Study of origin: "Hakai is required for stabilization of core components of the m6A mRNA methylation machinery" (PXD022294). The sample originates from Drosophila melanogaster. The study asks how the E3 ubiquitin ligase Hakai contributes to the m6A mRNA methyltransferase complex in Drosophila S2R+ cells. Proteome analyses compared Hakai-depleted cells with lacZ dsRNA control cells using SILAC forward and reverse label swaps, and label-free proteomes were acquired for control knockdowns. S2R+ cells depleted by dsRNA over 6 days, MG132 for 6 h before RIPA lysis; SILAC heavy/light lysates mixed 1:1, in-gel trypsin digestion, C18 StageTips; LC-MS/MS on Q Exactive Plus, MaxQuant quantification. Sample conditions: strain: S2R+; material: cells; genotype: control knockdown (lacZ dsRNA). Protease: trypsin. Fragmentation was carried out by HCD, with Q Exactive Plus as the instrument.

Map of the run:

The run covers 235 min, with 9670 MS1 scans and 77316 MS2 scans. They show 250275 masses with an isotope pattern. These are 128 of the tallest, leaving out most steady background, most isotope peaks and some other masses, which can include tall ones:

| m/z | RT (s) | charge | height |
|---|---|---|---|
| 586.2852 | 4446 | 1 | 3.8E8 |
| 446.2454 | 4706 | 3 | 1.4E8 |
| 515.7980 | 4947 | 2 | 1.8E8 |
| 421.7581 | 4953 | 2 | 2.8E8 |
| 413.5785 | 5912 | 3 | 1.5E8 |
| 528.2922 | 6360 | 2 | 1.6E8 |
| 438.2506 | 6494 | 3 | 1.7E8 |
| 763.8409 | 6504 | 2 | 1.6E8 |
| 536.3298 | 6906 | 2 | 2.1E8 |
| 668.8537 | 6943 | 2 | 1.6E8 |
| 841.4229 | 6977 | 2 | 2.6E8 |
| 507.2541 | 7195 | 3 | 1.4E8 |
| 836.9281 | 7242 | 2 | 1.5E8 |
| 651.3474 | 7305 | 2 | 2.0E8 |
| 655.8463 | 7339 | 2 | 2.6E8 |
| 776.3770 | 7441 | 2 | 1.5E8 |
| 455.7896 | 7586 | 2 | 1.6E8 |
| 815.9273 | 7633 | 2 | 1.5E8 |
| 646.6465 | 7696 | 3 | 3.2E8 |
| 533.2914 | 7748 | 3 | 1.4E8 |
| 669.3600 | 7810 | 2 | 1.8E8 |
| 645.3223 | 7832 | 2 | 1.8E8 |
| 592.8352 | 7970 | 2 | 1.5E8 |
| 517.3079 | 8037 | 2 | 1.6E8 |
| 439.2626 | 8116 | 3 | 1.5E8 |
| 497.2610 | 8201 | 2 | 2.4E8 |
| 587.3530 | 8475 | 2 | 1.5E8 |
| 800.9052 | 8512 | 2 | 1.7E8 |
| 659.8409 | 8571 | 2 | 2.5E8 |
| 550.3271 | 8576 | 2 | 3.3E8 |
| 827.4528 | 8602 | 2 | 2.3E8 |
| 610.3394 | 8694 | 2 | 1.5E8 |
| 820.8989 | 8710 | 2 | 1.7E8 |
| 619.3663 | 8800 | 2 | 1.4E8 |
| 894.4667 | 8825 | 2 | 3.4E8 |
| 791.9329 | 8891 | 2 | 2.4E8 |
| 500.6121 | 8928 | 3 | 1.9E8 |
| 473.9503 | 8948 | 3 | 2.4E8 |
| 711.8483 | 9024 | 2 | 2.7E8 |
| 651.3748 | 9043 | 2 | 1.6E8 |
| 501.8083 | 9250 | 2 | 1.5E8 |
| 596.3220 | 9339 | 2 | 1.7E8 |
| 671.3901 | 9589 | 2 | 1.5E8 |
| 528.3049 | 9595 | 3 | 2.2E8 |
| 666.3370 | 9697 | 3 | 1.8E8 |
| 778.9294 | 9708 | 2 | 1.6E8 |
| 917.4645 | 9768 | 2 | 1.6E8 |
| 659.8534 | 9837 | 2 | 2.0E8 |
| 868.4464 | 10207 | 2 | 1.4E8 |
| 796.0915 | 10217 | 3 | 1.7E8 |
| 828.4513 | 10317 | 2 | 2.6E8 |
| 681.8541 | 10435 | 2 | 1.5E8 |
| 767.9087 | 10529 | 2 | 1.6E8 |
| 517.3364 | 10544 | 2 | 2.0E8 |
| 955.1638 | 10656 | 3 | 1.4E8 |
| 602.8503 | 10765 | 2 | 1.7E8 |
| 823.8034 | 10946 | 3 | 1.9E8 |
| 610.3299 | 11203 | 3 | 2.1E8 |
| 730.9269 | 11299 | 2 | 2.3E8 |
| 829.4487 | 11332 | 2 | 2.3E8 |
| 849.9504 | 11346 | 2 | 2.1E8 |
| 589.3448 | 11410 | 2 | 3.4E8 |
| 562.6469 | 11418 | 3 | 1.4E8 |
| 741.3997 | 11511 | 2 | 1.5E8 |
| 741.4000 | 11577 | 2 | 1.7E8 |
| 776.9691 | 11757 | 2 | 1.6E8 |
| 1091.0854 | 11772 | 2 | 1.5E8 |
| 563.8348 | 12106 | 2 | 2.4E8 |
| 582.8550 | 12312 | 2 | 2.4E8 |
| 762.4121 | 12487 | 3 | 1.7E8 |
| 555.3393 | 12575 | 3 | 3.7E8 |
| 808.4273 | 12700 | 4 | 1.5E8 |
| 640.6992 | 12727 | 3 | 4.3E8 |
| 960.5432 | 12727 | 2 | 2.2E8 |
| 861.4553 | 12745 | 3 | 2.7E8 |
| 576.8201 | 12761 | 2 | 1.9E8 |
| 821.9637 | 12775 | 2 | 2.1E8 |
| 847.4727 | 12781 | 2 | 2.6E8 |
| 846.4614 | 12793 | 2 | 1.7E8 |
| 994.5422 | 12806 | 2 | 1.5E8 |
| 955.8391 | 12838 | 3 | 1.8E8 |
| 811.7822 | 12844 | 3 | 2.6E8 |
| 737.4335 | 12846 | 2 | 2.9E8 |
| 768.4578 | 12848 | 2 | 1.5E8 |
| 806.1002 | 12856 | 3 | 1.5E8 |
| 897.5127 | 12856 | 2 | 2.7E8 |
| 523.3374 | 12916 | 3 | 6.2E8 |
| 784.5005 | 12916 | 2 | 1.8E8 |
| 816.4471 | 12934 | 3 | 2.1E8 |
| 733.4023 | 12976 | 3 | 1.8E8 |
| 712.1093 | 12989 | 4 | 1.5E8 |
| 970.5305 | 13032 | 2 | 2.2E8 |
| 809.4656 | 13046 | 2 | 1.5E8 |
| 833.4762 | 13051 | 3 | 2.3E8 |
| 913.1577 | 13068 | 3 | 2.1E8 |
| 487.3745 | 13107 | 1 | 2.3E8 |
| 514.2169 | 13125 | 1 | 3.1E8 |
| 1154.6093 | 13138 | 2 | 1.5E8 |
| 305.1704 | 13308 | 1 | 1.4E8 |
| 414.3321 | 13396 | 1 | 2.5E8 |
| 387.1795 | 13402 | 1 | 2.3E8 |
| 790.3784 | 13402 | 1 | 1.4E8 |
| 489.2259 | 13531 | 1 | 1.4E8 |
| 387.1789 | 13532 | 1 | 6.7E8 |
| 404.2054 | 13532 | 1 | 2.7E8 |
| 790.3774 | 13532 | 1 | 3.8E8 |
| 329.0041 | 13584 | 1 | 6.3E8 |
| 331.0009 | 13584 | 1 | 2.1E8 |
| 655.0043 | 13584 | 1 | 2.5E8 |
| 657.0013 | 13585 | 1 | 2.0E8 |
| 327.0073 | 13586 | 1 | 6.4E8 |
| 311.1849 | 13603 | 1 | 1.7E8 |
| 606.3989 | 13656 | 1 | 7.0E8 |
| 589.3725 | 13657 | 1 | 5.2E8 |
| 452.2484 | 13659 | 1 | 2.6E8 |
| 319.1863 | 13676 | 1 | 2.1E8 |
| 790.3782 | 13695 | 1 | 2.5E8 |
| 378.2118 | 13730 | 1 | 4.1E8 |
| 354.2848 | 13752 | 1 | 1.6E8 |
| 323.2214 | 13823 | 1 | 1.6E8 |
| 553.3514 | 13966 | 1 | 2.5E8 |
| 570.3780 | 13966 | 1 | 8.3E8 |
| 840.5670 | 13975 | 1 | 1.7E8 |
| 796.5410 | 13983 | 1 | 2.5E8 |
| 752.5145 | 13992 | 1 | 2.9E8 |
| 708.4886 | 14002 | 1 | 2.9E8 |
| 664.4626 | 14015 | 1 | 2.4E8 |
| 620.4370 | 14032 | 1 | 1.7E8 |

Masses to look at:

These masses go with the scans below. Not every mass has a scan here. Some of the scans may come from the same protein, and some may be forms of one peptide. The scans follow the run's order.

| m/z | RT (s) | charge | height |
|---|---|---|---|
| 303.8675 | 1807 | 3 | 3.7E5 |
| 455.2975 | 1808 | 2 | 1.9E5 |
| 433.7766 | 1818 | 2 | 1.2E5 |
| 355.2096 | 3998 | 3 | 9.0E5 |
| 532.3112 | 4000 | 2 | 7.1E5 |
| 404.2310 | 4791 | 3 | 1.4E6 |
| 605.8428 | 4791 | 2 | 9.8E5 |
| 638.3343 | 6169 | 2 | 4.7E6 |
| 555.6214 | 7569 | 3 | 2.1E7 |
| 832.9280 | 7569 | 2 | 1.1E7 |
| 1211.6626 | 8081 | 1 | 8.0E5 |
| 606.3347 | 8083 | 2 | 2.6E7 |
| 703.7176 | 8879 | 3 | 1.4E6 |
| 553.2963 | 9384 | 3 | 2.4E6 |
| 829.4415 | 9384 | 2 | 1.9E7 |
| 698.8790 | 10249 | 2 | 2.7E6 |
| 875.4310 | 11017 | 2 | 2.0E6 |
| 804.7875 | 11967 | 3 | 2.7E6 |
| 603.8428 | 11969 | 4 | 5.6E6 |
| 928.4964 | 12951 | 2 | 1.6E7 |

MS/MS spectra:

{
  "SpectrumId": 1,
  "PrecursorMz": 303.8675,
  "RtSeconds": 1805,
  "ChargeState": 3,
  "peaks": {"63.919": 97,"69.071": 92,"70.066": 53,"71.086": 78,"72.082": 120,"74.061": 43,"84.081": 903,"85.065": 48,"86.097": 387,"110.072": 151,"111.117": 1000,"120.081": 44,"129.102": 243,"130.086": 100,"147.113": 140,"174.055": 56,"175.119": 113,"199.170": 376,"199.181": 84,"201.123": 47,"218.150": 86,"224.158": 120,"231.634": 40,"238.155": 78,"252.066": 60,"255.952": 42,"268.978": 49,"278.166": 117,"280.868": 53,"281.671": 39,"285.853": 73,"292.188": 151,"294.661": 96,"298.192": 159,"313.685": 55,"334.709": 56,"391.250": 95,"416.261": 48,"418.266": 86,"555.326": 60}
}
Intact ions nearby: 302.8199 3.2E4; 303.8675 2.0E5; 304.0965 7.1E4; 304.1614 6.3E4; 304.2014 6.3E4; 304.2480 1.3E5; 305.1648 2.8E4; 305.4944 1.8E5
Fragment ions: 147.113 y1 | 74.061 y1++ | 218.150 y2 | 418.266 y4 | 555.326 y5 | 278.166 y5++ | 334.709 y6++ | 391.250 y7++ | 129.102 y1-H2O | 130.086 y1-NH3 | 201.123 y2-NH3 | 238.155 b4-NH3++ | 281.671 b5-NH3++ | 298.192 parent-NH3+++ | 84.081 K-NH3 immonium | 86.097 L/I immonium | 110.072 H immonium
Sequences that fit:
#1 KLLHSLAK, 99%
Protein: Lethal (3) 80Fj, isoform A (l(3)80Fj, Q7PLL6)

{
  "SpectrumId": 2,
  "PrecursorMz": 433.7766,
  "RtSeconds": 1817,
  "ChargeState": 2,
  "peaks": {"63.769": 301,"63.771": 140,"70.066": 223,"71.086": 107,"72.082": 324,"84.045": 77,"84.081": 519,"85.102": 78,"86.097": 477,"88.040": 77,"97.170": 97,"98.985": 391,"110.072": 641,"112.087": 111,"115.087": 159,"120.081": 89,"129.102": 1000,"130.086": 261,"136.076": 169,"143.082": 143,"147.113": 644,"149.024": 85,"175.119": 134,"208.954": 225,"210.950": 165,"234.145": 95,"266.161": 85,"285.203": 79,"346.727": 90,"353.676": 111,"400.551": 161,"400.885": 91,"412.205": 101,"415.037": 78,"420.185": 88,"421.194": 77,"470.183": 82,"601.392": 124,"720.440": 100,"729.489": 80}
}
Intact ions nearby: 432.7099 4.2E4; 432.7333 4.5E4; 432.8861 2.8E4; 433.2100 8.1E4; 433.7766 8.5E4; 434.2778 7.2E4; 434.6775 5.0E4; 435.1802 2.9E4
Fragment ions: none made
Sequences that fit: not identified

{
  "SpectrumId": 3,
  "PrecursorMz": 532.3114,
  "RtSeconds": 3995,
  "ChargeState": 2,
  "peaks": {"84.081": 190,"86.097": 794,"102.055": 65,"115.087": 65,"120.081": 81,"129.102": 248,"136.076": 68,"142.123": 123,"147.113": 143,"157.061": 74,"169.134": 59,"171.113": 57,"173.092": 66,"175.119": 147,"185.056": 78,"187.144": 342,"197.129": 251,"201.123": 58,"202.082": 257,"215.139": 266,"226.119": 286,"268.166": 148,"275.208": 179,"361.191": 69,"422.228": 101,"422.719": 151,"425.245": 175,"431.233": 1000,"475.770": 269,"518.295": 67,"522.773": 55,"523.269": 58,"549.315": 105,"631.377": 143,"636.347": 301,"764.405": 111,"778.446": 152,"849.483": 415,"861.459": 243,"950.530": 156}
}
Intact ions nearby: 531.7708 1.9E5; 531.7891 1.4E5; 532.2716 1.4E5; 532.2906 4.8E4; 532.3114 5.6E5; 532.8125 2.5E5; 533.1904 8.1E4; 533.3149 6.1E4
Fragment ions: 147.113 y1 | 275.208 y2 | 518.295 y4 | 631.377 y5 | 778.446 y6 | 849.483 y7 | 425.245 y7++ | 950.530 y8 | 475.770 y8++ | 215.139 b2 | 129.102 y1-H2O | 197.129 b2-H2O | 268.166 b3-H2O | 187.144 a2 | 173.092 internal-TA | 84.081 K-NH3 immonium | 86.097 L/I immonium | 120.081 F immonium
Sequences that fit:
#1 LTAFIQDKK, 99%
Protein: Lethal (3) 80Fj, isoform A (l(3)80Fj, Q7PLL6)
Likely co-fragmented peptide: SNPQSGGIFR/2 at m/z 531.77, with 175.119 y1 | 202.082 b2 | 549.315 y5 | 636.347 y6 | 764.405 y7 | 861.459 y8

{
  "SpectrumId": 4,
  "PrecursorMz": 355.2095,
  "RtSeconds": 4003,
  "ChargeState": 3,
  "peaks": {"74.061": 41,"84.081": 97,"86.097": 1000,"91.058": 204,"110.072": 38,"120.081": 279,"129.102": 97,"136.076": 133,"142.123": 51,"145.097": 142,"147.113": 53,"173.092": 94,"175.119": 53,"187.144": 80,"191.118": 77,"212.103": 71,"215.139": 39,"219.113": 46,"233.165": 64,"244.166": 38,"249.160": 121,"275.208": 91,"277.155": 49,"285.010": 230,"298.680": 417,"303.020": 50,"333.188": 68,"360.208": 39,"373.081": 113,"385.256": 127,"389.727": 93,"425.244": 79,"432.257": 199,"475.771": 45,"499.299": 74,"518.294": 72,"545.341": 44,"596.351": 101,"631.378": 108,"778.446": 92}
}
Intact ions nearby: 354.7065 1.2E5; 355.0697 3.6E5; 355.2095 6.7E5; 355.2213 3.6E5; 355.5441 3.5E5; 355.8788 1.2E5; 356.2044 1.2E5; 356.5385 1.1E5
The same neutral mass as scan 3, at another charge and at about the same time. The peaks in common include that scan's b2, y1, y2, y4, y5, y6, y7++ and y8++.
Fragment ions: 147.113 y1 | 74.061 y1++ | 275.208 y2 | 518.294 y4 | 631.378 y5 | 778.446 y6 | 389.727 y6++ | 425.244 y7++ | 475.771 y8++ | 215.139 b2 | 129.102 y1-H2O | 187.144 a2 | 145.097 internal-TA-CO | 173.092 internal-TA | 191.118 internal-AF-CO | 219.113 internal-AF | 84.081 K-NH3 immonium | 86.097 L/I immonium | 120.081 F immonium
Sequences that fit:
#1 LTAFIQDKK, 99%
Protein: Lethal (3) 80Fj, isoform A (l(3)80Fj, Q7PLL6)

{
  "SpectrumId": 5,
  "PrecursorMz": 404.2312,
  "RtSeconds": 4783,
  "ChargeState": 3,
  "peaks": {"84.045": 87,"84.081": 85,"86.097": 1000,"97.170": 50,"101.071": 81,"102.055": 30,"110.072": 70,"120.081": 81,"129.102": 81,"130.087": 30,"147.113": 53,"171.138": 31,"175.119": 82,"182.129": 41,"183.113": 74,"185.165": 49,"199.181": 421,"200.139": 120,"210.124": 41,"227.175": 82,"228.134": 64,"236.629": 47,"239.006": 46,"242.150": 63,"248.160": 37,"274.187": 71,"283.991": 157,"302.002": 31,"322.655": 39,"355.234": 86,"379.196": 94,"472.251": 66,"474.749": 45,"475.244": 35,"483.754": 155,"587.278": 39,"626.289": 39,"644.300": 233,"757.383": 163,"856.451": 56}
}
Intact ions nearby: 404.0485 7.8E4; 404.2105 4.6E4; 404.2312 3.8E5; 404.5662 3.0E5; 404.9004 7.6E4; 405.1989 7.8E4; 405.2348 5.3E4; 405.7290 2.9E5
Fragment ions: 147.113 y1 | 248.160 y2 | 472.251 y4 | 236.629 y4++ | 587.278 y5 | 644.300 y6 | 322.655 y6++ | 757.383 y7 | 379.196 y7++ | 856.451 y8 | 227.175 b2 | 355.234 b3 | 129.102 y1-H2O | 130.087 y1-NH3 | 626.289 y6-H2O | 483.754 y9-H2O++ | 199.181 a2 | 200.139 internal-QV-CO | 228.134 internal-QV | 242.150 internal-IQ | 84.045 Q-NH3 immonium | 84.081 K-NH3 immonium | 86.097 L/I immonium | 101.071 Q immonium | 110.072 H immonium
Sequences that fit:
#1 LIQVLGDSHTK, 99%
Protein: Lethal (3) 80Fj, isoform A (l(3)80Fj, Q7PLL6)

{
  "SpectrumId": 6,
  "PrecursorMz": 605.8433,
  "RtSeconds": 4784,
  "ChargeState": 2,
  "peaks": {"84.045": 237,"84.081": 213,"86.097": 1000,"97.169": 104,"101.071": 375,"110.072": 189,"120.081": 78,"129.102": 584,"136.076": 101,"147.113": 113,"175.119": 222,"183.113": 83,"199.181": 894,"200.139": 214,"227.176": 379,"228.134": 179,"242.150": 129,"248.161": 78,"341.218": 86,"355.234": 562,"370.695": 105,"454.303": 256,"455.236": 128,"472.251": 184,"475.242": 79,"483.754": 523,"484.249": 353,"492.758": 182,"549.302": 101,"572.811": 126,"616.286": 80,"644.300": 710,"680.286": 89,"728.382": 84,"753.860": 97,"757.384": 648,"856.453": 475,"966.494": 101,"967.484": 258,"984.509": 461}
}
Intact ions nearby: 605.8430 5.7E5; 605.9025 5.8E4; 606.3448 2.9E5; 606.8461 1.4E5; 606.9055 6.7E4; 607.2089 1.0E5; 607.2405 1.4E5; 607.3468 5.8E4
The same neutral mass as scan 5, in a different charge state and at about the same time. Recurring here: that scan's b2, b3, y1, y2, y4, y6, y7 and y8.
Fragment ions: 147.113 y1 | 248.161 y2 | 472.251 y4 | 644.300 y6 | 757.384 y7 | 856.453 y8 | 984.509 y9 | 492.758 y9++ | 549.302 y10++ | 227.176 b2 | 355.234 b3 | 454.303 b4 | 129.102 y1-H2O | 966.494 y9-H2O | 967.484 y9-NH3 | 483.754 y9-H2O++ | 484.249 y9-NH3++ | 199.181 a2 | 200.139 internal-QV-CO | 228.134 internal-QV | 242.150 internal-IQ | 341.218 internal-IQV | 84.045 Q-NH3 immonium | 84.081 K-NH3 immonium | 86.097 L/I immonium | 101.071 Q immonium | 110.072 H immonium
Sequences that fit:
#1 LIQVLGDSHTK, 99%
Protein: Lethal (3) 80Fj, isoform A (l(3)80Fj, Q7PLL6)

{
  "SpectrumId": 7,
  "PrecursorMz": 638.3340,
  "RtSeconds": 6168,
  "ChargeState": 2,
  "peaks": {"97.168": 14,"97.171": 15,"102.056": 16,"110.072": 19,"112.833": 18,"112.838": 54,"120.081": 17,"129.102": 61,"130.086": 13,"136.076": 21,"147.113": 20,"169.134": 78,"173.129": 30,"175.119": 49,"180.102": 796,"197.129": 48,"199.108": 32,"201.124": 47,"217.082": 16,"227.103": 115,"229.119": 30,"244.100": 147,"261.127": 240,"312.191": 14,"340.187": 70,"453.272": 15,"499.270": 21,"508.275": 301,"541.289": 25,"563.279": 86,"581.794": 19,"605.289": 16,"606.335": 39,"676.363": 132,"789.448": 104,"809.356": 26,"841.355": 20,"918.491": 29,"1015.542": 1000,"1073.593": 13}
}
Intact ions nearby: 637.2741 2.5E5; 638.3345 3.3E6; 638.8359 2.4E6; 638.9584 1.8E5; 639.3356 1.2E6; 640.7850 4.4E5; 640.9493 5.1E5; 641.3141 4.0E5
Fragment ions: 175.119 y1 | 563.279 y5 | 676.363 y6 | 789.448 y7 | 918.491 y8 | 1015.542 y9 | 508.275 y9++ | 581.794 y10++ | 261.127 b2 | 499.270 y9-H2O++ | 197.129 b2-CH4SO | 606.335 parent-CH4SO++ | 173.129 internal-IS-CO | 199.108 internal-PE-CO | 201.124 internal-IS | 227.103 internal-PE | 340.187 internal-PEI | 453.272 internal-PEII | 102.056 E immonium
Sequences that fit:
#1 LM[Oxidation]PEIISTAER, 99%
Protein: Lethal (3) 80Fj, isoform A (l(3)80Fj, Q7PLL6)

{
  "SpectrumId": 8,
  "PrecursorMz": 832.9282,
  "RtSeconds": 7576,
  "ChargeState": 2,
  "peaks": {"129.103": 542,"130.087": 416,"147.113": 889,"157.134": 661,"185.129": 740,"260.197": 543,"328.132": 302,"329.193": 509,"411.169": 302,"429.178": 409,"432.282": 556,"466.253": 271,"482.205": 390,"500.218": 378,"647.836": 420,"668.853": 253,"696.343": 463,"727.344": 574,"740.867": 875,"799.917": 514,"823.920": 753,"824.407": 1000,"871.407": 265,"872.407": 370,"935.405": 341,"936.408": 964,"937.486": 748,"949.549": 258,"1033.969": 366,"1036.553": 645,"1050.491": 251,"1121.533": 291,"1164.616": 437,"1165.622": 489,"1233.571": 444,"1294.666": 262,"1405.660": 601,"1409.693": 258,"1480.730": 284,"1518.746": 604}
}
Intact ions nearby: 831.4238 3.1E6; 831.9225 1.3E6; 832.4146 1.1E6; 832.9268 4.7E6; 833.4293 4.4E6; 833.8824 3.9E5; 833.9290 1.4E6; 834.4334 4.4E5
Fragment ions: 147.113 y1 | 260.197 y2 | 432.282 y4 | 949.549 y8 | 1165.622 y10 | 1294.666 y11 | 647.836 y11++ | 1409.693 y12 | 1480.730 y13 | 740.867 y13++ | 185.129 b2 | 1233.571 b11 | 1405.660 b13 | 1518.746 b14 | 129.103 y1-H2O | 130.087 y1-NH3 | 696.343 y12-H2O++ | 157.134 a2 | 823.920 parent-H2O++
Sequences that fit:
#1 ALADESEFVRDTALK, 99%
Protein: Lethal (3) 80Fj, isoform A (l(3)80Fj, Q7PLL6)

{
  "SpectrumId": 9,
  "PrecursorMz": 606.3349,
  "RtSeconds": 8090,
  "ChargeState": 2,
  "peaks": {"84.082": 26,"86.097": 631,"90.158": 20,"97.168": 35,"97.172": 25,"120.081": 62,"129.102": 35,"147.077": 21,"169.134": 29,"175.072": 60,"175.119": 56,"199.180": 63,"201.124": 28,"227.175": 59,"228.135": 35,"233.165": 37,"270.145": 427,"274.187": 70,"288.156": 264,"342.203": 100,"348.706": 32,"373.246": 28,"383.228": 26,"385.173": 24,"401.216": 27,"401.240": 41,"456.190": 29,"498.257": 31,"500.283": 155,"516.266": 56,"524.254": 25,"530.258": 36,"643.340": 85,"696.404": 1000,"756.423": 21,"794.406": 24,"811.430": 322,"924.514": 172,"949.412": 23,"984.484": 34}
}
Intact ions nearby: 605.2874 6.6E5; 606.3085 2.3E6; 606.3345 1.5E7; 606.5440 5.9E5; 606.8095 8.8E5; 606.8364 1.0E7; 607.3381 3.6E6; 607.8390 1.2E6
Fragment ions: 175.119 y1 | 274.187 y2 | 500.283 y4 | 696.404 y6 | 348.706 y6++ | 811.430 y7 | 924.514 y8 | 175.072 b2 | 288.156 b3 | 401.240 b4 | 516.266 b5 | 794.406 y7-NH3 | 270.145 b3-H2O | 383.228 b4-H2O | 498.257 b5-H2O | 147.077 a2 | 373.246 a4 | 199.180 internal-LL-CO | 201.124 internal-SL | 227.175 internal-LL | 342.203 internal-LLD | 86.097 L/I immonium
Sequences that fit:
#1 SSLLDPVPEVR, 99%
Protein: Lethal (3) 80Fj, isoform A (l(3)80Fj, Q7PLL6)

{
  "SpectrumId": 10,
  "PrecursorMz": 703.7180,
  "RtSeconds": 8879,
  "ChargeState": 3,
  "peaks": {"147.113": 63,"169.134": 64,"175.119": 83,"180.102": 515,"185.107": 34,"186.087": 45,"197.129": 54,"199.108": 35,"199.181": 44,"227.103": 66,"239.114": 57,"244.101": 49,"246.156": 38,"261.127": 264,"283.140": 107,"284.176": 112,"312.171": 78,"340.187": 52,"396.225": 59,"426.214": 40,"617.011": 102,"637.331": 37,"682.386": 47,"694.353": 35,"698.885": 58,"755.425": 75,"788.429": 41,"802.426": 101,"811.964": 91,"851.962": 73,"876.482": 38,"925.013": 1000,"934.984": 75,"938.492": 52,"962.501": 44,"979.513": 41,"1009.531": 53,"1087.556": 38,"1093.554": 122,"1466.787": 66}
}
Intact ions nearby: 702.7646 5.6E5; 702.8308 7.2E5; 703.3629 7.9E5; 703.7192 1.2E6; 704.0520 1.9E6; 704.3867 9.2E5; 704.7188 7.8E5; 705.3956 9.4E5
Fragment ions: 147.113 y1 | 698.885 y13++ | 755.425 y14++ | 811.964 y15++ | 876.482 y16++ | 925.013 y17++ | 617.011 y17+++ | 261.127 b2 | 197.129 b2-CH4SO | 682.386 parent-CH4SO+++ | 340.187 internal-PEI
Sequences that fit:
#1 LM[Oxidation]PEIISTAERVDIAAHVK, 90%
Protein: Lethal (3) 80Fj, isoform A (l(3)80Fj, Q7PLL6)

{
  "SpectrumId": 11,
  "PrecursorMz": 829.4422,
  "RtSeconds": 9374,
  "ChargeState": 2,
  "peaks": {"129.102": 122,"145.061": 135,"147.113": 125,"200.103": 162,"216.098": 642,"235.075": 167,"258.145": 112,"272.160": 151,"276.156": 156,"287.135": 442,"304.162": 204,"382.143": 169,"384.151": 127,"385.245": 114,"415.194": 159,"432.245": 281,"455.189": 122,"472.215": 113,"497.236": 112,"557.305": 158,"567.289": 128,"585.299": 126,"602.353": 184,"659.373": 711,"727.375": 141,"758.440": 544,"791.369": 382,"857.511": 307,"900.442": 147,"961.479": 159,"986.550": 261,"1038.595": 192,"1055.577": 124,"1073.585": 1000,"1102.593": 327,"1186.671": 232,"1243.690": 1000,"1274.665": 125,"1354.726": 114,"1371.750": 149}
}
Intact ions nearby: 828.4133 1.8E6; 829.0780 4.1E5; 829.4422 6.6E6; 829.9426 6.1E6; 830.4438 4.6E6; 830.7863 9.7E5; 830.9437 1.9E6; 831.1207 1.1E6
Fragment ions: 147.113 y1 | 276.156 y2 | 432.245 y4 | 602.353 y6 | 659.373 y7 | 758.440 y8 | 857.511 y9 | 986.550 y10 | 1073.585 y11 | 1186.671 y12 | 1243.690 y13 | 1371.750 y14 | 145.061 b2 | 216.098 b3 | 287.135 b4 | 415.194 b5 | 472.215 b6 | 585.299 b7 | 900.442 b10 | 129.102 y1-H2O | 258.145 y2-H2O | 1055.577 y11-H2O | 1354.726 y14-NH3 | 455.189 b6-NH3 | 567.289 b7-H2O | 557.305 a7 | 200.103 internal-AQ
Sequences that fit:
#1 SGAAQGLSEVVGGLGVEK, 99%
Protein: Lethal (3) 80Fj, isoform A (l(3)80Fj, Q7PLL6)

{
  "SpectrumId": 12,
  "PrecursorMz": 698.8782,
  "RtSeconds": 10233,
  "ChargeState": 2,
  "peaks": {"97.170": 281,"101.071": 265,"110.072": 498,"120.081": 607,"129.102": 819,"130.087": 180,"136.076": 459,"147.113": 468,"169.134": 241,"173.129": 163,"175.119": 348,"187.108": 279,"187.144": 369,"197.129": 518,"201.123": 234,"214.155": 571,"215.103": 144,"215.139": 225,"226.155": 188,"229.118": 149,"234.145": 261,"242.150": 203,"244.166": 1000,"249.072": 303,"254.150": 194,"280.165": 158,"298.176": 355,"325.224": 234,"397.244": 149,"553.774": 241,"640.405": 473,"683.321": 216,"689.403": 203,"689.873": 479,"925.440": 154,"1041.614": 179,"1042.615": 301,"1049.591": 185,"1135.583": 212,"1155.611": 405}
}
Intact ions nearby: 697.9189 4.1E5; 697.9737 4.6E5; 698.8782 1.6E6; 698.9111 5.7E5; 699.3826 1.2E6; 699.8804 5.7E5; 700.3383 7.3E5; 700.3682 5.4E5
Fragment ions: 147.113 y1 | 244.166 y2 | 640.405 y6 | 1155.611 y10 | 242.150 b2 | 129.102 y1-H2O | 130.087 y1-NH3 | 226.155 y2-H2O | 325.224 y3-H2O | 1135.583 b10-H2O | 101.071 a1 | 214.155 a2 | 689.873 parent-H2O++ | 280.165 internal-LPS-H2O | 298.176 internal-LPS | 397.244 internal-PSIV
Sequences that fit:
#1 QLSSC[Nethylmaleimide]LPSIVPK, 90%
Protein: Lethal (3) 80Fj, isoform A (l(3)80Fj, Q7PLL6)

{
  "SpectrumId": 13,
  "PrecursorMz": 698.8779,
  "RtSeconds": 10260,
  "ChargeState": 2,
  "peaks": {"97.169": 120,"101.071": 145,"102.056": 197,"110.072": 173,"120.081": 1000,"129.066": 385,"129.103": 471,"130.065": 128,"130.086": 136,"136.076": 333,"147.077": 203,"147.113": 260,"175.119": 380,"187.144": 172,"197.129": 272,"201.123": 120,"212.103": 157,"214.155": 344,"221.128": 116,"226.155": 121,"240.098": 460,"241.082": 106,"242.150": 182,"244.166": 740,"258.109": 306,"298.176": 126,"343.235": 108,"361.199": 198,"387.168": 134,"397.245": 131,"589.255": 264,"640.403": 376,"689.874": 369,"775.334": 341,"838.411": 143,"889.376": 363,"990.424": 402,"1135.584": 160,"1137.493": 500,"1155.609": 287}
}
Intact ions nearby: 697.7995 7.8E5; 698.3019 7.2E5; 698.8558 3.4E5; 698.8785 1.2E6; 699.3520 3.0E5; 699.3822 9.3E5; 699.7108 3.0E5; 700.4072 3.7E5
Same precursor as scan 12 and at about the same time. Recurring here: that scan's b2, y1, y2, y6 and y10.
Fragment ions: 147.113 y1 | 244.166 y2 | 343.235 y3 | 640.403 y6 | 1155.609 y10 | 242.150 b2 | 129.103 y1-H2O | 130.086 y1-NH3 | 226.155 y2-H2O | 1135.584 b10-H2O | 101.071 a1 | 214.155 a2 | 689.874 parent-H2O++ | 298.176 internal-LPS | 397.245 internal-PSIV
Sequences that fit:
#1 QLSSC[Nethylmaleimide]LPSIVPK, 90%
Protein: Lethal (3) 80Fj, isoform A (l(3)80Fj, Q7PLL6)

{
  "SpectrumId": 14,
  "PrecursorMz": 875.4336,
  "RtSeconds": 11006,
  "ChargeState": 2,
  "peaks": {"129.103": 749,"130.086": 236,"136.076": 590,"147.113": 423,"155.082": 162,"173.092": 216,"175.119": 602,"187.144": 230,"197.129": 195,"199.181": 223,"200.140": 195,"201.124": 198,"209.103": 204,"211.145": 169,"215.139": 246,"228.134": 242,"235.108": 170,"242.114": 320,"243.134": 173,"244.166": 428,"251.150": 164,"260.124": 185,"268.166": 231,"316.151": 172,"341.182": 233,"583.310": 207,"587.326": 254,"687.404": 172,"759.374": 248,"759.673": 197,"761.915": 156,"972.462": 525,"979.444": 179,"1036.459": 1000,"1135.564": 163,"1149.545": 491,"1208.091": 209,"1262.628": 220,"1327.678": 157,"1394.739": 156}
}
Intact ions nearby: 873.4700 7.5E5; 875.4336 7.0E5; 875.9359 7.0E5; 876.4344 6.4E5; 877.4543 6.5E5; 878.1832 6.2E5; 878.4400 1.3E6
Fragment ions: 147.113 y1 | 244.166 y2 | 979.444 y8 | 1036.459 y9 | 1149.545 y10 | 1262.628 y11 | 173.092 b2 | 260.124 b3 | 129.103 y1-H2O | 130.086 y1-NH3 | 972.462 y9-CH4SO | 1327.678 y12-CH4SO | 155.082 b2-H2O | 242.114 b3-H2O | 341.182 b4-H2O | 583.310 b6-H2O | 316.151 internal-SVE
Sequences that fit:
#1 TASVELLGAM[Oxidation]AFC[Nethylmaleimide]APK, 99%
Protein: Lethal (3) 80Fj, isoform A (l(3)80Fj, Q7PLL6)

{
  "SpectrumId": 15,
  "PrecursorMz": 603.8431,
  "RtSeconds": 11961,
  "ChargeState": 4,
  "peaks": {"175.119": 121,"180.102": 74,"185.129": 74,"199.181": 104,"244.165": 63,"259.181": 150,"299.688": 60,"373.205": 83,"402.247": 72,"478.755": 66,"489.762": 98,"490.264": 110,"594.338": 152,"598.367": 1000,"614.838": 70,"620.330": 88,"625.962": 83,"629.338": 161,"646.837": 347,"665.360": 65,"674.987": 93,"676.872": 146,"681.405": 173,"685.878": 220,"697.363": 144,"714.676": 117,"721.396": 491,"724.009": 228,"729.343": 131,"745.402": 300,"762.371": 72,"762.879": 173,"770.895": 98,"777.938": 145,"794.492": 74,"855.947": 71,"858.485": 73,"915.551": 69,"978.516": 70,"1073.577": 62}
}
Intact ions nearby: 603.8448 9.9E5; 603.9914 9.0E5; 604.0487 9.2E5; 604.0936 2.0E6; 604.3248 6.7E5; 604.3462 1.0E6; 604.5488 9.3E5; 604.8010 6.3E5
Fragment ions: 175.119 y1 | 402.247 y3 | 598.367 y5 | 299.688 y5++ | 745.402 y6 | 373.205 y6++ | 858.485 y7 | 1073.577 b9 | 629.338 b11++ | 685.878 b12++ | 721.396 b13++ | 777.938 b14++ | 681.405 y6-CH4SO | 794.492 y7-CH4SO | 620.330 b11-H2O++ | 676.872 b12-H2O++ | 185.129 internal-LA
Sequences that fit:
#1 TKFIHFIDAPSLALIM[Oxidation]PVVQR, 90%
Protein: Lethal (3) 80Fj, isoform A (l(3)80Fj, Q7PLL6)

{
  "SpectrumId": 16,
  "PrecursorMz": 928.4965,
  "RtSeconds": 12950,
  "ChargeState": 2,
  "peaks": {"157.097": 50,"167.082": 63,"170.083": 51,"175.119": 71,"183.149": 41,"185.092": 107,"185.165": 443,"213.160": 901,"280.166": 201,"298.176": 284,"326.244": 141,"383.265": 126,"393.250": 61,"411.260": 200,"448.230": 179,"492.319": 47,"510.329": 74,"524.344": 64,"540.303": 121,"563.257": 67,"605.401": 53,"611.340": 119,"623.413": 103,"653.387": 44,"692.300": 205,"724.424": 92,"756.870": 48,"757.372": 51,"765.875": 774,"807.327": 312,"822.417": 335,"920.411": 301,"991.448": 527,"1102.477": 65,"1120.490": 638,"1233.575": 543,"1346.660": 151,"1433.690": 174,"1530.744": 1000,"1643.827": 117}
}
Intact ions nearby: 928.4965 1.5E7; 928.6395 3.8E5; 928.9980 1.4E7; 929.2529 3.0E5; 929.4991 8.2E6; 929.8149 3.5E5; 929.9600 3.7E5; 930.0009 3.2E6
Fragment ions: 175.119 y1 | 448.230 y3 | 563.257 y4 | 692.300 y5 | 807.327 y6 | 920.411 y7 | 991.448 y8 | 1120.490 y9 | 1233.575 y10 | 1346.660 y11 | 1433.690 y12 | 1530.744 y13 | 765.875 y13++ | 1643.827 y14 | 822.417 y14++ | 213.160 b2 | 326.244 b3 | 510.329 b5 | 623.413 b6 | 1102.477 y9-H2O | 756.870 y13-H2O++ | 492.319 b5-H2O | 605.401 b6-H2O | 185.165 a2 | 157.097 internal-PS-CO | 167.082 internal-PS-H2O | 185.092 internal-PS | 280.166 internal-LPS-H2O | 298.176 internal-LPS | 411.260 internal-LPSL | 540.303 internal-PSLLE | 611.340 internal-PSLLEA | 757.372 y13-H2O++ isotope
Sequences that fit:
#1 LVLPSLLEALDEDSWR, 99%
Protein: Lethal (3) 80Fj, isoform A (l(3)80Fj, Q7PLL6)

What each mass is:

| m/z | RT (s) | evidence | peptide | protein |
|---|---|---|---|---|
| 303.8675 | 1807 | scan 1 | KLLHSLAK | l(3)80Fj |
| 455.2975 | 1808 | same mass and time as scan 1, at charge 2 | KLLHSLAK | l(3)80Fj |
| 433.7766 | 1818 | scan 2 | not assigned | - |
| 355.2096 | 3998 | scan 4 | LTAFIQDKK | l(3)80Fj |
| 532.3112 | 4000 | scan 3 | LTAFIQDKK | l(3)80Fj |
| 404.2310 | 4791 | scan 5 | LIQVLGDSHTK | l(3)80Fj |
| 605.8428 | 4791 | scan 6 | LIQVLGDSHTK | l(3)80Fj |
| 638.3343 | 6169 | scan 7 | LM[Oxidation]PEIISTAER | l(3)80Fj |
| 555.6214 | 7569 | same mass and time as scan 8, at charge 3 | ALADESEFVRDTALK | l(3)80Fj |
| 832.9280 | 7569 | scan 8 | ALADESEFVRDTALK | l(3)80Fj |
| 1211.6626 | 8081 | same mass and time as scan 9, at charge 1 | SSLLDPVPEVR | l(3)80Fj |
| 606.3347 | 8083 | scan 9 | SSLLDPVPEVR | l(3)80Fj |
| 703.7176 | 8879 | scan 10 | LM[Oxidation]PEIISTAERVDIAAHVK | l(3)80Fj |
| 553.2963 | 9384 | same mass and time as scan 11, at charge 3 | SGAAQGLSEVVGGLGVEK | l(3)80Fj |
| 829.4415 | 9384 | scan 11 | SGAAQGLSEVVGGLGVEK | l(3)80Fj |
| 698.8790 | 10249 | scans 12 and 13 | QLSSC[Nethylmaleimide]LPSIVPK | l(3)80Fj |
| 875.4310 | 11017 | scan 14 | TASVELLGAM[Oxidation]AFC[Nethylmaleimide]APK | l(3)80Fj |
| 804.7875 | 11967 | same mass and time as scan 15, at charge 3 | TKFIHFIDAPSLALIM[Oxidation]PVVQR | l(3)80Fj |
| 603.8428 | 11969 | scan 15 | TKFIHFIDAPSLALIM[Oxidation]PVVQR | l(3)80Fj |
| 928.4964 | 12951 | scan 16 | LVLPSLLEALDEDSWR | l(3)80Fj |

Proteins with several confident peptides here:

- Scans 1, 3, 4, 5, 6, 7, 8, 9, 10, 11, 12, 13, 14, 15 and 16: 12 peptides of Lethal (3) 80Fj, isoform A (l(3)80Fj, Q7PLL6). These scans cover residues 1338-1345, 1380-1388, 1455-1470, 1473-1511, 1560-1580, 1622-1632, 1672-1689, 1693-1711 and 1743-1757 of its 2630 residues.